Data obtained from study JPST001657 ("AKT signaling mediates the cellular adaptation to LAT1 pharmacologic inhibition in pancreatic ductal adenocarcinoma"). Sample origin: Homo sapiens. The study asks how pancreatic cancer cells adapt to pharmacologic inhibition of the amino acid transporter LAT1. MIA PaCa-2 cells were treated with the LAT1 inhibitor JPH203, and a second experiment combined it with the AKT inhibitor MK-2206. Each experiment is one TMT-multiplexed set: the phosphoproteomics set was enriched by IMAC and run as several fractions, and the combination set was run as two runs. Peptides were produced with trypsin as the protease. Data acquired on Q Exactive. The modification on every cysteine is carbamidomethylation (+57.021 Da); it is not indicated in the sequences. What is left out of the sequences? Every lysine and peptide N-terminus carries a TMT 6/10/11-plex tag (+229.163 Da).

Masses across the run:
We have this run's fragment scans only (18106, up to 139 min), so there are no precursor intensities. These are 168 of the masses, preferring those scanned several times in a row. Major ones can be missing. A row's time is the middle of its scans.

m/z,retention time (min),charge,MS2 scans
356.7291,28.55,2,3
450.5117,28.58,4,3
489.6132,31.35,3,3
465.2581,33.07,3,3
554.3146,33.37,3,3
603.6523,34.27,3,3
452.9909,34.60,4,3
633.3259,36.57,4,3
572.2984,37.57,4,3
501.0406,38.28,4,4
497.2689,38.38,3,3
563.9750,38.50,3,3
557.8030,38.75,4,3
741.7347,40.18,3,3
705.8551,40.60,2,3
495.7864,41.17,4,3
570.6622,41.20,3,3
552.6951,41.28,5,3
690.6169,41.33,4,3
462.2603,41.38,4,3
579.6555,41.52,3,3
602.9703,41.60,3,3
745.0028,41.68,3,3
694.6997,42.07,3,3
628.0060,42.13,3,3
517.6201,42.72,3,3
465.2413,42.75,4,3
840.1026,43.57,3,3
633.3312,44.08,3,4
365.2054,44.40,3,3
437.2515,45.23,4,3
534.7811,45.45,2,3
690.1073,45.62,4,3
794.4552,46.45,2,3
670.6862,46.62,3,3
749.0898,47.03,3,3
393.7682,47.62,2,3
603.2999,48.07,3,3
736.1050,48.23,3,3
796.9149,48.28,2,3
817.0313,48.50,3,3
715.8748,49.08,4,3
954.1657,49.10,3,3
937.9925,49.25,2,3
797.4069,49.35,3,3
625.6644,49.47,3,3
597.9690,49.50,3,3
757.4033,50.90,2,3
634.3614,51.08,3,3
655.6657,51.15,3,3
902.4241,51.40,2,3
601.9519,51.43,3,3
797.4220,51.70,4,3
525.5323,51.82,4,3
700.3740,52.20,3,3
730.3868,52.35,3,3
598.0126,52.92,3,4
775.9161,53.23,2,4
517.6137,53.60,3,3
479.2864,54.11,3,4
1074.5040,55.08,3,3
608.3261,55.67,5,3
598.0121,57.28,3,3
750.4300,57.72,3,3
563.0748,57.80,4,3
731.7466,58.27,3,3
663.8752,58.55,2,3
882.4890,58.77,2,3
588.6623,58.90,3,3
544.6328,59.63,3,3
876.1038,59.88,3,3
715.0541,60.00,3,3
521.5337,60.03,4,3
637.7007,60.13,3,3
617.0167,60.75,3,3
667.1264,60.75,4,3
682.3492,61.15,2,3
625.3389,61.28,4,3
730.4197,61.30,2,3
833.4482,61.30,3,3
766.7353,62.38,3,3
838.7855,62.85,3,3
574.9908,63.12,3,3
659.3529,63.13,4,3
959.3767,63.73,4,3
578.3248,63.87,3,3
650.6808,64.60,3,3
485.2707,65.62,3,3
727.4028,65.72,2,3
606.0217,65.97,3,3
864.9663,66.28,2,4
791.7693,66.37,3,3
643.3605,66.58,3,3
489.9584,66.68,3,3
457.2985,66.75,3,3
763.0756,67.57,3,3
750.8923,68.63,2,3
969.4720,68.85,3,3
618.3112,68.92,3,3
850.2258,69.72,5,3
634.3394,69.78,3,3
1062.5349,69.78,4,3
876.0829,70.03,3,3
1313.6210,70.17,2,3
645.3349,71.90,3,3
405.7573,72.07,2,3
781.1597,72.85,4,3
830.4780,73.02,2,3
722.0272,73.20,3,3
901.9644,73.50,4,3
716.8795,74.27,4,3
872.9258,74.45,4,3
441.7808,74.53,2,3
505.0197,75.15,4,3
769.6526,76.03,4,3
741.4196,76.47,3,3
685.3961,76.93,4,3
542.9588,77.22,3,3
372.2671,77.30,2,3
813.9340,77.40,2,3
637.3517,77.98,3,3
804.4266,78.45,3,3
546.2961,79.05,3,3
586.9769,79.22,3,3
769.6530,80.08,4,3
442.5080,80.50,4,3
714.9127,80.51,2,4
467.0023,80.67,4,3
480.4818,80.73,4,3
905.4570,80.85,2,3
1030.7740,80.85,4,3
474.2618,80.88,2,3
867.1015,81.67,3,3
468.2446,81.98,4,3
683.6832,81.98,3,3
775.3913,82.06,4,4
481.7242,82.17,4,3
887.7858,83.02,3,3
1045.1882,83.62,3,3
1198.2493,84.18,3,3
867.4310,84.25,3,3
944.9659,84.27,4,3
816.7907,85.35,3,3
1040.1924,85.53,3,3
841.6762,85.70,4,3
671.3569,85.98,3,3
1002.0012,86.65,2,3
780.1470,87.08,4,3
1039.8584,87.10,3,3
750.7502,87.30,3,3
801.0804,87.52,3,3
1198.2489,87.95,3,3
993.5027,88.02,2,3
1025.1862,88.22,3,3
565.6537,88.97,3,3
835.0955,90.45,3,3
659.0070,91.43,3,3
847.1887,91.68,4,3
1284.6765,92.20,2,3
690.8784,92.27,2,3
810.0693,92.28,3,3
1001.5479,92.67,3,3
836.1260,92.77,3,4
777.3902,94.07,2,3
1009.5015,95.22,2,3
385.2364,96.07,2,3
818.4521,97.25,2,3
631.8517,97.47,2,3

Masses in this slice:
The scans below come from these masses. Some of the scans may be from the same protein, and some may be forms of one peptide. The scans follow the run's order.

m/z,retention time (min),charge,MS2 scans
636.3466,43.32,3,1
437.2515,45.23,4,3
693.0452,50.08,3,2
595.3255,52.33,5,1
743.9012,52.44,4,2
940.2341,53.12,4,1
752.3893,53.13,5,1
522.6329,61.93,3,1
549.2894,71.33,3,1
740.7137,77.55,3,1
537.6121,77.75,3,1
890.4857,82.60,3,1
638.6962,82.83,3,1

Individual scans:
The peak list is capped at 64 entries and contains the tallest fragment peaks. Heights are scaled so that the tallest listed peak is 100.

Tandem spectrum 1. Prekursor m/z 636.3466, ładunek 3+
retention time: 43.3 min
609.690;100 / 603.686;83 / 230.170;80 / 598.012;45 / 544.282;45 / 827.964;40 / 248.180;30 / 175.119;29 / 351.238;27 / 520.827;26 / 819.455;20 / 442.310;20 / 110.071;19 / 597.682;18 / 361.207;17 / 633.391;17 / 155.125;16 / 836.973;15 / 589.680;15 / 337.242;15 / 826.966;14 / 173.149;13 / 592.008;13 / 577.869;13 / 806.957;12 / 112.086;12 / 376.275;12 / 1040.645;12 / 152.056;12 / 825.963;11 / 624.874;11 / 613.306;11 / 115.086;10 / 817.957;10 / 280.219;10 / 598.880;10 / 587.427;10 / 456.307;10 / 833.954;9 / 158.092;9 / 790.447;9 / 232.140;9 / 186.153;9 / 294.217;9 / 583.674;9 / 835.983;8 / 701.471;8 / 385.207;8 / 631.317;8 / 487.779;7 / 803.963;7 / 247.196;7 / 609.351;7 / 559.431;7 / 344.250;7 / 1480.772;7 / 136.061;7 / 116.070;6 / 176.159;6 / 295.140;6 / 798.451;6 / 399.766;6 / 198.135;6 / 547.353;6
Putative peptide: KNPLERS[Phospho]PSQGR
Confidence: 99%
Lower-ranked matches: nothing close
Source protein: Bridge-like lipid transfer protein family member 3A (BLTP3A, Q6BDS2)
Identified fragments: 112.086 imm. R-NH3; 158.092 y1-NH3+; 175.119 y1+; 230.170 whole tag; 232.140 y2+; 294.217 b1++; 351.238 b2++; 385.207 y7-H3PO4++; 399.766 b3++; 456.307 b4++; 520.827 b5++; 544.282 y5+; 559.431 a1+; 587.427 b1+; 598.880 b6++; 603.686 p-H3PO4+++; 613.306 y6-H3PO4+; 633.391 b7-H3PO4++; 701.471 b2+; 1040.645 b5+

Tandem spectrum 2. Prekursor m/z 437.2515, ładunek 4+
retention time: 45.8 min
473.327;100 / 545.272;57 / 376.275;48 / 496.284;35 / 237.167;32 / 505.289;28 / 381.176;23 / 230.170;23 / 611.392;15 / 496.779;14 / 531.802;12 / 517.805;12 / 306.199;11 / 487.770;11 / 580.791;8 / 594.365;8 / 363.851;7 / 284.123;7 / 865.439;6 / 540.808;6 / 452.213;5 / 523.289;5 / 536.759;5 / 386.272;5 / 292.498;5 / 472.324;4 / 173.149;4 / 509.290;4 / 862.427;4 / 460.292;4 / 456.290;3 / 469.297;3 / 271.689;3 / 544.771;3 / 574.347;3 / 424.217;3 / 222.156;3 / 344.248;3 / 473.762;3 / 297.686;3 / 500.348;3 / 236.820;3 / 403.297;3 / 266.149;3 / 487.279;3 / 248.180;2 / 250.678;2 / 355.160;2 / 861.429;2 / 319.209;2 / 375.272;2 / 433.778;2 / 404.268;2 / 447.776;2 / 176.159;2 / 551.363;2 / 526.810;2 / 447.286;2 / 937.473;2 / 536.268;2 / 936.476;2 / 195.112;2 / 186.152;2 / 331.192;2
Putative peptide: RRS[Phospho]PPADAIPK
Confidence: 99%
Lower-ranked matches: nothing close
Source protein: Regulator of chromosome condensation (RCC1, P18754)
Identified fragments: 195.112 int(PP); 230.170 whole tag; 237.167 y2++; 266.149 int(PPA); 271.689 b2++; 284.123 int(PAD); 306.199 b3-H3PO4++; 355.160 int(PADA); 363.851 b7+++; 376.275 y1+; 381.176 int(PPAD); 386.272 b1+; 452.213 int(PPADA); 473.327 y2+; 496.284 b7-H3PO4++; 531.802 b8-H3PO4++; 536.268 b7-H2O++; 536.759 b7-NH3++; 545.272 b7++; 580.791 b8++; 611.392 b3-H3PO4+

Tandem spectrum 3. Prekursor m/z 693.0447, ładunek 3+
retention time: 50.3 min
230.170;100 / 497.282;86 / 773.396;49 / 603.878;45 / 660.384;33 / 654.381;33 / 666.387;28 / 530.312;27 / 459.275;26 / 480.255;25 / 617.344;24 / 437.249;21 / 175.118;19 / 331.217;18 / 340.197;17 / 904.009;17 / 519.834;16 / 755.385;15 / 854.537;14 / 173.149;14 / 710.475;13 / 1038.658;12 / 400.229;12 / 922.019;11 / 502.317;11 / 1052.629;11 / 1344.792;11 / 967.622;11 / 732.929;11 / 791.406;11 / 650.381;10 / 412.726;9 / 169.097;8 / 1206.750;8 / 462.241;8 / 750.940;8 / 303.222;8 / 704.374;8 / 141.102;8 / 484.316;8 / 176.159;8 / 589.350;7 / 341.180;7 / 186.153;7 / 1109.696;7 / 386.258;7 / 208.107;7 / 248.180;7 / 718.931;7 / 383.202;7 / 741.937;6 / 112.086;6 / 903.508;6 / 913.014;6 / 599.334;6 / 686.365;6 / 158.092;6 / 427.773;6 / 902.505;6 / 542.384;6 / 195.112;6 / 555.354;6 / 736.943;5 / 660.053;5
Putative peptide: TQASSS[Phospho]PAALKPPAGR
Confidence: 98%
Lower-ranked matches: nothing close
Source protein: Bridge-like lipid transfer protein family member 3A (BLTP3A, Q6BDS2)
Identified fragments: 112.086 imm. R-NH3; 141.102 int(PA-CO); 158.092 y1-NH3+; 169.097 int(PA); 175.118 y1+; 195.112 int(PP); 230.170 whole tag; 303.222 a1+; 331.217 b1+; 383.202 y4-NH3+; 400.229 y4+; 427.773 y6++; 459.275 b2+; 480.255 y5-NH3+; 484.316 y7++; 497.282 y5+; 502.317 a3+; 519.834 y8++; 530.312 b3+; 542.384 int(ALK); 555.354 y9++; 589.350 a4+; 599.334 b4-H2O+; 603.878 y10++; 617.344 b4+; 660.384 p-H3PO4+++; 686.365 b5-H2O+; 704.374 b5+; 710.475 int(PAALK); 741.937 b11-H3PO4++; 773.396 b6-H3PO4+; 854.537 y6+; 967.622 y7+; 1038.658 y8+; 1109.696 y9+; 1206.750 y10+

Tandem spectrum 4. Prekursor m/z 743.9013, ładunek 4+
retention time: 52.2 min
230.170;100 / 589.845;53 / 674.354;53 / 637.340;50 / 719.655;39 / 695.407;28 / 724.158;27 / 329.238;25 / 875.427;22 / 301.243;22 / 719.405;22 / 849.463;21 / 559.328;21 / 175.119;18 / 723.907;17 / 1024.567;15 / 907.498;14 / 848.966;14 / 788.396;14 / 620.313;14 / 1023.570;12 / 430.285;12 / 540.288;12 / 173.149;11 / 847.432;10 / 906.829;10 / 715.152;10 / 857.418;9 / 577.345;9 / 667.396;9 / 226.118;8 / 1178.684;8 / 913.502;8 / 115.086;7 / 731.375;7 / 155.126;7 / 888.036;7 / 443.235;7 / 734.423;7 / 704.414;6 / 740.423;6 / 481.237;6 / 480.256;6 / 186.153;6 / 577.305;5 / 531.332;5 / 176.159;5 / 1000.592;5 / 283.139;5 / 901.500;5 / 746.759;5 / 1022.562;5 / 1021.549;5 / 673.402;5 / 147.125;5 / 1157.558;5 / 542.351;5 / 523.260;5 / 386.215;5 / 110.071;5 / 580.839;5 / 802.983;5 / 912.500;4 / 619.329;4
Putative peptide: VTENGGSPQGIKS[Phospho]PSKPPGPNR with an M+1 precursor
Confidence: 95%
Lower-ranked matches: nothing close
Source protein: Ras-responsive element-binding protein 1 (RREB1, Q92766)
Identified fragments: 175.119 y1+; 230.170 whole tag; 283.139 int(PQG); 301.243 a1+; 329.238 b1+; 386.215 y3+; 430.285 b2+; 443.235 y4+; 523.260 y5-NH3+; 531.332 a3+; 540.288 y5+; 542.351 int(PSK); 559.328 b3+; 580.839 y9-H2O++; 589.845 y9++; 620.313 y6-NH3+; 637.340 y6+; 802.983 y11-H3PO4++; 857.418 b7-NH3+; 888.036 y13-H3PO4++; 1000.592 y15-H3PO4++; 1178.684 y9+

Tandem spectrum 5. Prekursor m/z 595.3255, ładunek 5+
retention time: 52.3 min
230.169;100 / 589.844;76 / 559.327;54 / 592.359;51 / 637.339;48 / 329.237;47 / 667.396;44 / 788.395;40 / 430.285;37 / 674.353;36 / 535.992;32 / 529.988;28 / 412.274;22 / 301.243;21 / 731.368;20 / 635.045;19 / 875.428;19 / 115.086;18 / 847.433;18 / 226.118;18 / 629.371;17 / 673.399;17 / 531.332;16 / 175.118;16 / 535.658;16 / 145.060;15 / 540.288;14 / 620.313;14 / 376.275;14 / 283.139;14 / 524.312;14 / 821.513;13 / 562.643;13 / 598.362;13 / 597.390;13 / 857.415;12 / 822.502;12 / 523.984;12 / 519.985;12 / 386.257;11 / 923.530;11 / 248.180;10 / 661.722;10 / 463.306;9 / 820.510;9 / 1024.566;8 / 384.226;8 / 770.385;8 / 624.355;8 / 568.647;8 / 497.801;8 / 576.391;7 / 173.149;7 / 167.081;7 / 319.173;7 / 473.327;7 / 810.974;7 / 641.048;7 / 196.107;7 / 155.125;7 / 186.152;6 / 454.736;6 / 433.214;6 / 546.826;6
Putative peptide: VTEN[Deamidated]GGS[Phospho]PQGIKSPSKPPGPNR
Confidence: 90%
Lower-ranked matches: nothing close
Source protein: Ras-responsive element-binding protein 1 (RREB1, Q92766)
Identified fragments: 175.118 y1+; 226.118 int(PQ); 230.169 whole tag; 283.139 int(PQG); 301.243 a1+; 319.173 y6++; 329.237 b1+; 412.274 b2-H2O+; 430.285 b2+; 497.801 y7++; 531.332 a3+; 540.288 y5+; 559.327 b3+; 589.844 y9++; 598.362 y13+++; 620.313 y6-NH3+; 624.355 y10-H2O++; 637.339 y6+; 641.048 y14+++; 673.399 y15+++; 674.353 b4+; 731.368 b5+; 770.385 b6-H2O+; 788.395 b6+; 857.415 b7-H3PO4+

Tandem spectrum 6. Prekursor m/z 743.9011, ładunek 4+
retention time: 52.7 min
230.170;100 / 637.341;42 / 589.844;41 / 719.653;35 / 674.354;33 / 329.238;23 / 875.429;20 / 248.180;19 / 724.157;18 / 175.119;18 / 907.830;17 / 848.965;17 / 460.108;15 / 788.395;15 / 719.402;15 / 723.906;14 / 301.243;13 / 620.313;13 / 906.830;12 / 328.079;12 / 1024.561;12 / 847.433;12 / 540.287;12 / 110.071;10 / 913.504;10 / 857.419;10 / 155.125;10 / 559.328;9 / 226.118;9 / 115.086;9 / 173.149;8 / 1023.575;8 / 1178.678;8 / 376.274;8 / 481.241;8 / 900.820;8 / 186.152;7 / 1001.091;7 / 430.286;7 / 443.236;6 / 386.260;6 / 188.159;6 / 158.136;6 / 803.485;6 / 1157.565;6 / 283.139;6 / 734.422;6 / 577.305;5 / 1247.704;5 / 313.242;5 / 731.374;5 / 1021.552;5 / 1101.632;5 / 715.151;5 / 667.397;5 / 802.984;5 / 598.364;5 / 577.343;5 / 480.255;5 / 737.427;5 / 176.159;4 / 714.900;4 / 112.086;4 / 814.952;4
Same neutral mass as scan 5, at another charge and at about the same time. Recurring here: scan 5's b4+, b5+, b6+, y1+, y5+, y6+, y9++ and y13+++.
Putative peptide: VTEN[Deamidated]GGS[Phospho]PQGIKSPSKPPGPNR
Confidence: 90%
Lower-ranked matches: nothing close
Source protein: Ras-responsive element-binding protein 1 (RREB1, Q92766)
Identified fragments: 112.086 imm. R-NH3; 175.119 y1+; 230.170 whole tag; 283.139 int(PQG); 301.243 a1+; 329.238 b1+; 430.286 b2+; 443.236 y4+; 540.287 y5+; 559.328 b3+; 589.844 y9++; 598.364 y13+++; 620.313 y6-NH3+; 637.341 y6+; 674.354 b4+; 719.402 p-H3PO4++++; 719.653 p-H3PO4++++ isotope; 731.374 b5+; 788.395 b6+; 802.984 y11-H2O++; 803.485 y11-H2O++ isotope; 848.965 b13-H3PO4++; 857.419 b7-H3PO4+; 1001.091 y15-NH3++; 1178.678 y9+; 1247.704 y10-H2O+

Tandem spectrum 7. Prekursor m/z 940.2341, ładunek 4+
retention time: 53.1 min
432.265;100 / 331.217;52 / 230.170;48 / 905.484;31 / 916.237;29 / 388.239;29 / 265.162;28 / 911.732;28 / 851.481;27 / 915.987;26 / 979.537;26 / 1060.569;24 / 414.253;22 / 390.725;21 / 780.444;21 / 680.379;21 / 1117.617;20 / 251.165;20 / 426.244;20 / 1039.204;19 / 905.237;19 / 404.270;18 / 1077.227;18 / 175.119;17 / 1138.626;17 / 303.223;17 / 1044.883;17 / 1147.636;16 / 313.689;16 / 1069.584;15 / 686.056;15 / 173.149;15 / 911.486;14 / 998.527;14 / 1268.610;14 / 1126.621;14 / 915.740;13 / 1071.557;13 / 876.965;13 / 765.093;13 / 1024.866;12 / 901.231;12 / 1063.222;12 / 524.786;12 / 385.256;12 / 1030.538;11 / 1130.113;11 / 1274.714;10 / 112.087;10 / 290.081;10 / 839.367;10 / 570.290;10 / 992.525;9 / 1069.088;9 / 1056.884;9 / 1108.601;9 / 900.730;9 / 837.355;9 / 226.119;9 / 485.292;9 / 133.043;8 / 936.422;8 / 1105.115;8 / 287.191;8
Putative peptide: TTPPPGAQCEVPAS[Phospho]PQRPSRPGALPEQTRPLR
Confidence: 50%
Lower-ranked matches: TTPPPGAQCEVPASPQRPS[Phospho]RPGALPEQTRPLR - 20%; TTPPPGAQCEVPASPQRPSRPGALPEQT[Phospho]RPLR - 20%
Same sequence; the site is what is uncertain.
Source protein: Polyadenylate-binding protein-interacting protein 1 (PAIP1, Q9H074)
Identified fragments (best match): 112.087 imm. R-NH3; 133.043 imm. C(cam); 175.119 y1+; 226.119 int(PGA); 230.170 whole tag; 303.223 a1+; 331.217 b1+; 385.256 y3+; 404.270 a2+; 414.253 b2-H2O+; 432.265 b2+; 686.056 y18+++; 780.444 b6+; 851.481 b7+; 915.740 p-H3PO4++++; 915.987 p-H3PO4++++ isotope; 916.237 p-H3PO4++++ 2nd isotope; 979.537 b8+; 1268.610 b10+

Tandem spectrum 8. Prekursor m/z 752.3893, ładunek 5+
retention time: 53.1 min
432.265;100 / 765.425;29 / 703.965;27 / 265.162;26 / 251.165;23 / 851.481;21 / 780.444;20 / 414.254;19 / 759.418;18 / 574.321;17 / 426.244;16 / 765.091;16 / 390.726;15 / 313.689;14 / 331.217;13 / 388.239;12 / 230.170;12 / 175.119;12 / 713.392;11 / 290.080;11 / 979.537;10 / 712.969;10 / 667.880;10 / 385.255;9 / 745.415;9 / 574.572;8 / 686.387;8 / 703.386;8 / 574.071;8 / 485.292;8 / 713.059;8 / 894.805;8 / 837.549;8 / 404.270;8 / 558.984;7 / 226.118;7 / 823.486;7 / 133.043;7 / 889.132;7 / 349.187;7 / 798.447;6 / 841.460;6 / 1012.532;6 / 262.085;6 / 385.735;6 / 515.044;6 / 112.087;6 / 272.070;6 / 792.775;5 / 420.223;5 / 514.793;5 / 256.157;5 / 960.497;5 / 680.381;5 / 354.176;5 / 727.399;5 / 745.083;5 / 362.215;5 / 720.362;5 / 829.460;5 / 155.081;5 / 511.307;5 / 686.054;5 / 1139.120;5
Putative peptide: TTPPPGAQCEVPAS[Phospho]PQRPSRPGALPEQTRPLR
Confidence: 65%
Lower-ranked matches: TTPPPGAQCEVPASPQRPS[Phospho]RPGALPEQTRPLR - 20%
Same sequence; the site is what is uncertain.
Source protein: Polyadenylate-binding protein-interacting protein 1 (PAIP1, Q9H074)
Identified fragments (best match): 112.087 imm. R-NH3; 133.043 imm. C(cam); 175.119 y1+; 226.118 int(PGA); 230.170 whole tag; 331.217 b1+; 349.187 int(PPPG); 354.176 int(PGAQ); 385.255 y3+; 385.735 y6++; 404.270 a2+; 414.254 b2-H2O+; 420.223 int(PPPGA); 432.265 b2+; 511.307 b3-H2O+; 558.984 y15+++; 667.880 y12++; 686.054 y18+++; 686.387 y18+++ isotope; 780.444 b6+; 823.486 a7+; 829.460 y15-NH3++; 851.481 b7+; 979.537 b8+

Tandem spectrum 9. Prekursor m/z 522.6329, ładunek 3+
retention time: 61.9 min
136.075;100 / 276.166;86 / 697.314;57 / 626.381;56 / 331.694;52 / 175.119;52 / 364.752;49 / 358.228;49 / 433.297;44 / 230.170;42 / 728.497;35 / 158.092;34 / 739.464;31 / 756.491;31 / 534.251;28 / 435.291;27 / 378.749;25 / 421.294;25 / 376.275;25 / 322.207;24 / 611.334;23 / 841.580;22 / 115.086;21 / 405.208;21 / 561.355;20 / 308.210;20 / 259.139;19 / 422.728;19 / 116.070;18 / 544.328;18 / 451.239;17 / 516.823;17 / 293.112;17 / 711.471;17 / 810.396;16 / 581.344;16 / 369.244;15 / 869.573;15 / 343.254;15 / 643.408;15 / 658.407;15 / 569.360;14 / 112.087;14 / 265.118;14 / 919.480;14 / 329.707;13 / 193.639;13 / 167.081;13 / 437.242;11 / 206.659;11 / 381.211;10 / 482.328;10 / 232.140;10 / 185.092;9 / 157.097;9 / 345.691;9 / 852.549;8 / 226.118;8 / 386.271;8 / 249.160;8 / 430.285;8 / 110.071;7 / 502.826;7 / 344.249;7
Putative peptide: RISGLIYEETR
Confidence: 99%
Lower-ranked matches: nothing close
Source protein: Histone H4 (H4C1, P62805)
Identified fragments: 112.087 imm. R-NH3; 136.075 imm. Y; 158.092 y1-NH3+; 175.119 y1+; 193.639 b1++; 230.170 whole tag; 259.139 y2-NH3+; 265.118 int(YE-CO); 276.166 y2+; 293.112 int(YE); 322.207 b4++; 378.749 b5++; 386.271 b1+; 405.208 y3+; 435.291 b6++; 482.328 b2-NH3+; 516.823 b7++; 534.251 y4+; 569.360 b3-NH3+; 581.344 b8++; 626.381 b4-NH3+; 643.408 b4+; 697.314 y5+; 728.497 a5+; 739.464 b5-NH3+; 756.491 b5+; 810.396 y6+; 841.580 a6+; 852.549 b6-NH3+; 869.573 b6+

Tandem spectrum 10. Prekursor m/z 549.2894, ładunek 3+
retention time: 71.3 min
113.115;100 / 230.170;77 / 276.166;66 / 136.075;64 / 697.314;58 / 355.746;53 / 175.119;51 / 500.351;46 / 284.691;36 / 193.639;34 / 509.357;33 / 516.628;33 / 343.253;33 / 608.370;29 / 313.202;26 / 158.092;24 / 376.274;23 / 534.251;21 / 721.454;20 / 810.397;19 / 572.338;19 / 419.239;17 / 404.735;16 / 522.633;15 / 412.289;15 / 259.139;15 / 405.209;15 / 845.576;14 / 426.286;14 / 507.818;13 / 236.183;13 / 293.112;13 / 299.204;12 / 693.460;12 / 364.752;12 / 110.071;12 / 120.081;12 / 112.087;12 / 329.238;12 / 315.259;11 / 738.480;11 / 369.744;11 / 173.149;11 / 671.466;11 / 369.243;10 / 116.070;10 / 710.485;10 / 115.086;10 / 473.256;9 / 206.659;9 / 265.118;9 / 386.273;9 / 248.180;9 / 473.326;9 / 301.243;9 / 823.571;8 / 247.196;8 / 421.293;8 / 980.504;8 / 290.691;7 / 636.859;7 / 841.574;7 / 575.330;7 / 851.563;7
Against scan 9, the neutral mass is about 79.97 Da heavier. Recurring here: scan 9's b1+, b1++, y1+, y2+, y3+, y4+, y5+ and y6+.
Putative peptide: RIS[Phospho]GLIYEETR
Confidence: 90%
Lower-ranked matches: nothing close
Source protein: Histone H4 (H4C1, P62805)
Identified fragments: 112.087 imm. R-NH3; 136.075 imm. Y; 158.092 y1-NH3+; 175.119 y1+; 193.639 b1++; 230.170 whole tag; 259.139 y2-NH3+; 265.118 int(YE-CO); 276.166 y2+; 284.691 b3-H3PO4++; 293.112 int(YE); 313.202 b4-H3PO4++; 369.744 b5-H3PO4++; 386.273 b1+; 405.209 y3+; 426.286 b6-H3PO4++; 507.818 b7-H3PO4++; 516.628 p-H3PO4+++; 534.251 y4+; 572.338 b8-H3PO4++; 636.859 b9-H3PO4++; 697.314 y5+; 738.480 b5-H3PO4+; 810.397 y6+; 851.563 b6-H3PO4+; 980.504 y8+

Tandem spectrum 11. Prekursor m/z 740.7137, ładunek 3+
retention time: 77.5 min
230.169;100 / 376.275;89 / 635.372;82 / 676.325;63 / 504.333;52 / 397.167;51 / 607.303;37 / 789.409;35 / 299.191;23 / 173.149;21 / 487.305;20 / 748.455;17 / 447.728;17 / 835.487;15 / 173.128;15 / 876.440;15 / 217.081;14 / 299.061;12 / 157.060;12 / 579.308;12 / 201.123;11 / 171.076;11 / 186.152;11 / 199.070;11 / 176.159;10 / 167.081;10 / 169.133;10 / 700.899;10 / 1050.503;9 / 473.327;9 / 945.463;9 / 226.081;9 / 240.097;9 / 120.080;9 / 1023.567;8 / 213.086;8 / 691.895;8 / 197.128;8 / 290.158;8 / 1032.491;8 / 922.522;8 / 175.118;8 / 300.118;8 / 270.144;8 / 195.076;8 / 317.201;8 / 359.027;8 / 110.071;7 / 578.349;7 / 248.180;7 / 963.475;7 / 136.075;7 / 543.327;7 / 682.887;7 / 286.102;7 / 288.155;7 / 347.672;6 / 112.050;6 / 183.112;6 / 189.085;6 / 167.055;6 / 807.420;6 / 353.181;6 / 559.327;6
Putative peptide: S[Phospho]PISISSSETSSIMQK
Confidence: 99%
Lower-ranked matches: nothing close
Source protein: Centrosome-associated protein 350 (CEP350, Q5VT06)
Identified fragments: 171.076 int(TS-H2O); 173.128 int(IS-CO); 183.112 int(IS-H2O); 189.085 int(TS); 199.070 int(SE-H2O); 201.123 int(IS); 217.081 int(SE); 230.169 whole tag; 270.144 int(SIS-H2O); 288.155 int(SIS); 376.275 y1+; 397.167 b1+; 487.305 y2-NH3+; 504.333 y2+; 579.308 a3+; 607.303 b3+; 635.372 y3+; 676.325 b4-H2O+; 748.455 y4+; 789.409 b5-H2O+; 807.420 b5+; 835.487 y5+; 876.440 b6-H2O+; 922.522 y6+; 963.475 b7-H2O+; 1023.567 y7+; 1050.503 b8-H2O+

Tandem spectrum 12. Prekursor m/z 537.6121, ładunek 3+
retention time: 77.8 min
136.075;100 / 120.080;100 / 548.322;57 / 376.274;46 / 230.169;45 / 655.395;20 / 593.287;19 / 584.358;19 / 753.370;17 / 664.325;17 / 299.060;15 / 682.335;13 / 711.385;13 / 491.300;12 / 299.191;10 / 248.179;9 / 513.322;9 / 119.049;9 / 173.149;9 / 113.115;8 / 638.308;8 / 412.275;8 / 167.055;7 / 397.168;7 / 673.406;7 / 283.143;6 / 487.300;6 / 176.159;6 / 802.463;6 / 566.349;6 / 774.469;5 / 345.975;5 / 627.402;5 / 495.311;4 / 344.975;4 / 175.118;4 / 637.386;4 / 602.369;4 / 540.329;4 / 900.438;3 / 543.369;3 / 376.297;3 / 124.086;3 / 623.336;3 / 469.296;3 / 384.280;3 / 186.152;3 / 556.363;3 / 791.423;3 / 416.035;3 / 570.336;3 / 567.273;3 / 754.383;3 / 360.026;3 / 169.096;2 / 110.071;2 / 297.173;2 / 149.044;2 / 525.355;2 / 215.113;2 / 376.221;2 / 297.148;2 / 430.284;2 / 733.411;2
Putative peptide: S[Phospho]LTAAFYGDK
Confidence: 98%
Lower-ranked matches: nothing close
Source protein: Bridge-like lipid transfer protein family member 1 (BLTP1, Q2LD37)
Identified fragments: 120.080 imm. F; 136.075 imm. Y; 230.169 whole tag; 376.274 y1+; 397.168 b1+; 412.275 b2-H3PO4+; 491.300 y2+; 513.322 b3-H3PO4+; 548.322 y3+; 584.358 b4-H3PO4+; 593.287 b3-H2O+; 655.395 b5-H3PO4+; 664.325 b4-H2O+; 682.335 b4+; 711.385 y4+; 753.370 b5+; 802.463 b6-H3PO4+; 900.438 b6+

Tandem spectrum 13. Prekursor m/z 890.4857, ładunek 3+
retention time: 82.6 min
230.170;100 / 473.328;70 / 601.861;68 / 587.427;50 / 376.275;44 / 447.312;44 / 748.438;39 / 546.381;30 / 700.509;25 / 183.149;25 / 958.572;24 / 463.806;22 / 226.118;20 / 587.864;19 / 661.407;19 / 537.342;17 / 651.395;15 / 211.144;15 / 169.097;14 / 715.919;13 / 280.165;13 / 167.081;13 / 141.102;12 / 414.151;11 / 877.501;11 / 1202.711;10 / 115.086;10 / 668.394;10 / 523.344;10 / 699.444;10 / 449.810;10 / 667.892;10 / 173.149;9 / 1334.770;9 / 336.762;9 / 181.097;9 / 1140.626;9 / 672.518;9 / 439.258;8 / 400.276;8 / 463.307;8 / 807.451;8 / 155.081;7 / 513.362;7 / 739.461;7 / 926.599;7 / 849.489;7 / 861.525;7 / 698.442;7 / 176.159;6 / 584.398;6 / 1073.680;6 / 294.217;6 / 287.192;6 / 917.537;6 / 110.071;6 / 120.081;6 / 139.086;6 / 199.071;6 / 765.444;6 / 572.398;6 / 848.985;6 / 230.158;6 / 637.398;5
Putative peptide: KIPEFEVENS[Phospho]PLSDVAK
Confidence: 99%
Lower-ranked matches: nothing close
Source protein: HAUS augmin-like complex subunit 6 (HAUS6, Q7Z4H7)
Identified fragments: 120.081 imm. F; 183.149 int(IP-CO); 211.144 int(IP); 230.170 whole tag; 294.217 b1++; 376.275 y1+; 447.312 y2+; 463.806 b4++; 537.342 b5++; 546.381 y3+; 587.427 b1+; 601.861 b6++; 651.395 b7++; 661.407 y4+; 672.518 a2+; 700.509 b2+; 715.919 b8++; 748.438 y5+; 807.451 b10-H3PO4++; 861.525 y6+; 926.599 b4+; 958.572 y7+; 1073.680 b5+; 1202.711 b6+

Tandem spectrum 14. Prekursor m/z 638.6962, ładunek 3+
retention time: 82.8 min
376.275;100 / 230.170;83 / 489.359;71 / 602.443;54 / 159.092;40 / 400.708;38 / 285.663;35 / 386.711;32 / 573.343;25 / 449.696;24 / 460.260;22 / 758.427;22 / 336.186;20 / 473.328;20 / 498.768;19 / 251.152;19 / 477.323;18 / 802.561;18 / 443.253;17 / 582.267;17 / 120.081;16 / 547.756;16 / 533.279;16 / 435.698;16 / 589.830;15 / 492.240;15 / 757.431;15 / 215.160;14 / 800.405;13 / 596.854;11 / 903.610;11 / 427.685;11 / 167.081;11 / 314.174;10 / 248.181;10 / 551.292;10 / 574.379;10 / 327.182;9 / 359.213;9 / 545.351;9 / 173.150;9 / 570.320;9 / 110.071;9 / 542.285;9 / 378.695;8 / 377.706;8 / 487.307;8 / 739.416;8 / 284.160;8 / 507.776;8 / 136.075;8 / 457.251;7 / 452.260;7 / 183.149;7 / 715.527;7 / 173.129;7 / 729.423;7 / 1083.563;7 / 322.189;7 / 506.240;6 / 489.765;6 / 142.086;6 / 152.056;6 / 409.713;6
Putative peptide: RDS[Phospho]TEITSILLK
Confidence: 90%
Lower-ranked matches: RDST[Phospho]EITSILLK - 5%
Same sequence; the site is what is uncertain.
Source protein: E3 ubiquitin-protein ligase HACE1 (HACE1, Q8IYU2)
Identified fragments (best match): 230.170 whole tag; 251.152 b2++; 285.663 b3-H3PO4++; 336.186 b4-H3PO4++; 376.275 y1+; 400.708 b5-H3PO4++; 449.696 b5++; 457.251 b6-H3PO4++; 489.359 y2+; 506.240 b6++; 507.776 b7-H3PO4++; 547.756 b7-H2O++; 551.292 b8-H3PO4++; 570.320 b3-H3PO4+; 602.443 y3+; 715.527 y4+; 800.405 b5-H3PO4+; 802.561 y5+; 903.610 y6+

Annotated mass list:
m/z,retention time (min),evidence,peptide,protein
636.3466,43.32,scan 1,KNPLERS[Phospho]PSQGR,BLTP3A
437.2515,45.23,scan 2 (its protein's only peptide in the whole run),RRS[Phospho]PPADAIPK,RCC1 (rests on one peptide)
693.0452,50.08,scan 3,TQASSS[Phospho]PAALKPPAGR,BLTP3A
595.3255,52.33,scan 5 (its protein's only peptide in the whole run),VTEN[Deamidated]GGS[Phospho]PQGIKSPSKPPGPNR,RREB1 (rests on one peptide)
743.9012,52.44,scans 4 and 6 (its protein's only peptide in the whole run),VTENGGSPQGIKS[Phospho]PSKPPGPNR with an M+1 precursor,RREB1 (rests on one peptide)
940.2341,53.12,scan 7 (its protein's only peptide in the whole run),TTPPPGAQCEVPAS[Phospho]PQRPSRPGALPEQTRPLR (site uncertain),PAIP1 (rests on one peptide)
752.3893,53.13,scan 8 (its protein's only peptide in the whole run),TTPPPGAQCEVPAS[Phospho]PQRPSRPGALPEQTRPLR (site uncertain),PAIP1 (rests on one peptide)
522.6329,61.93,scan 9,RISGLIYEETR,H4C1
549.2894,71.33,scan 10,RIS[Phospho]GLIYEETR,H4C1
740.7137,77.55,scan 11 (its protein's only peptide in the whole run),S[Phospho]PISISSSETSSIMQK,CEP350 (rests on one peptide)
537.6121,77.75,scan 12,S[Phospho]LTAAFYGDK,BLTP1
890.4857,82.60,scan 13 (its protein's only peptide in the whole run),KIPEFEVENS[Phospho]PLSDVAK,HAUS6 (rests on one peptide)
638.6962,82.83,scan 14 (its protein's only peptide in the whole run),RDS[Phospho]TEITSILLK (site uncertain),HACE1 (rests on one peptide)

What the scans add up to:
- Scans 1 and 3: 2 peptides of Bridge-like lipid transfer protein family member 3A (BLTP3A, Q6BDS2). These scans cover residues 438-449 and 983-998 of its 1440 residues.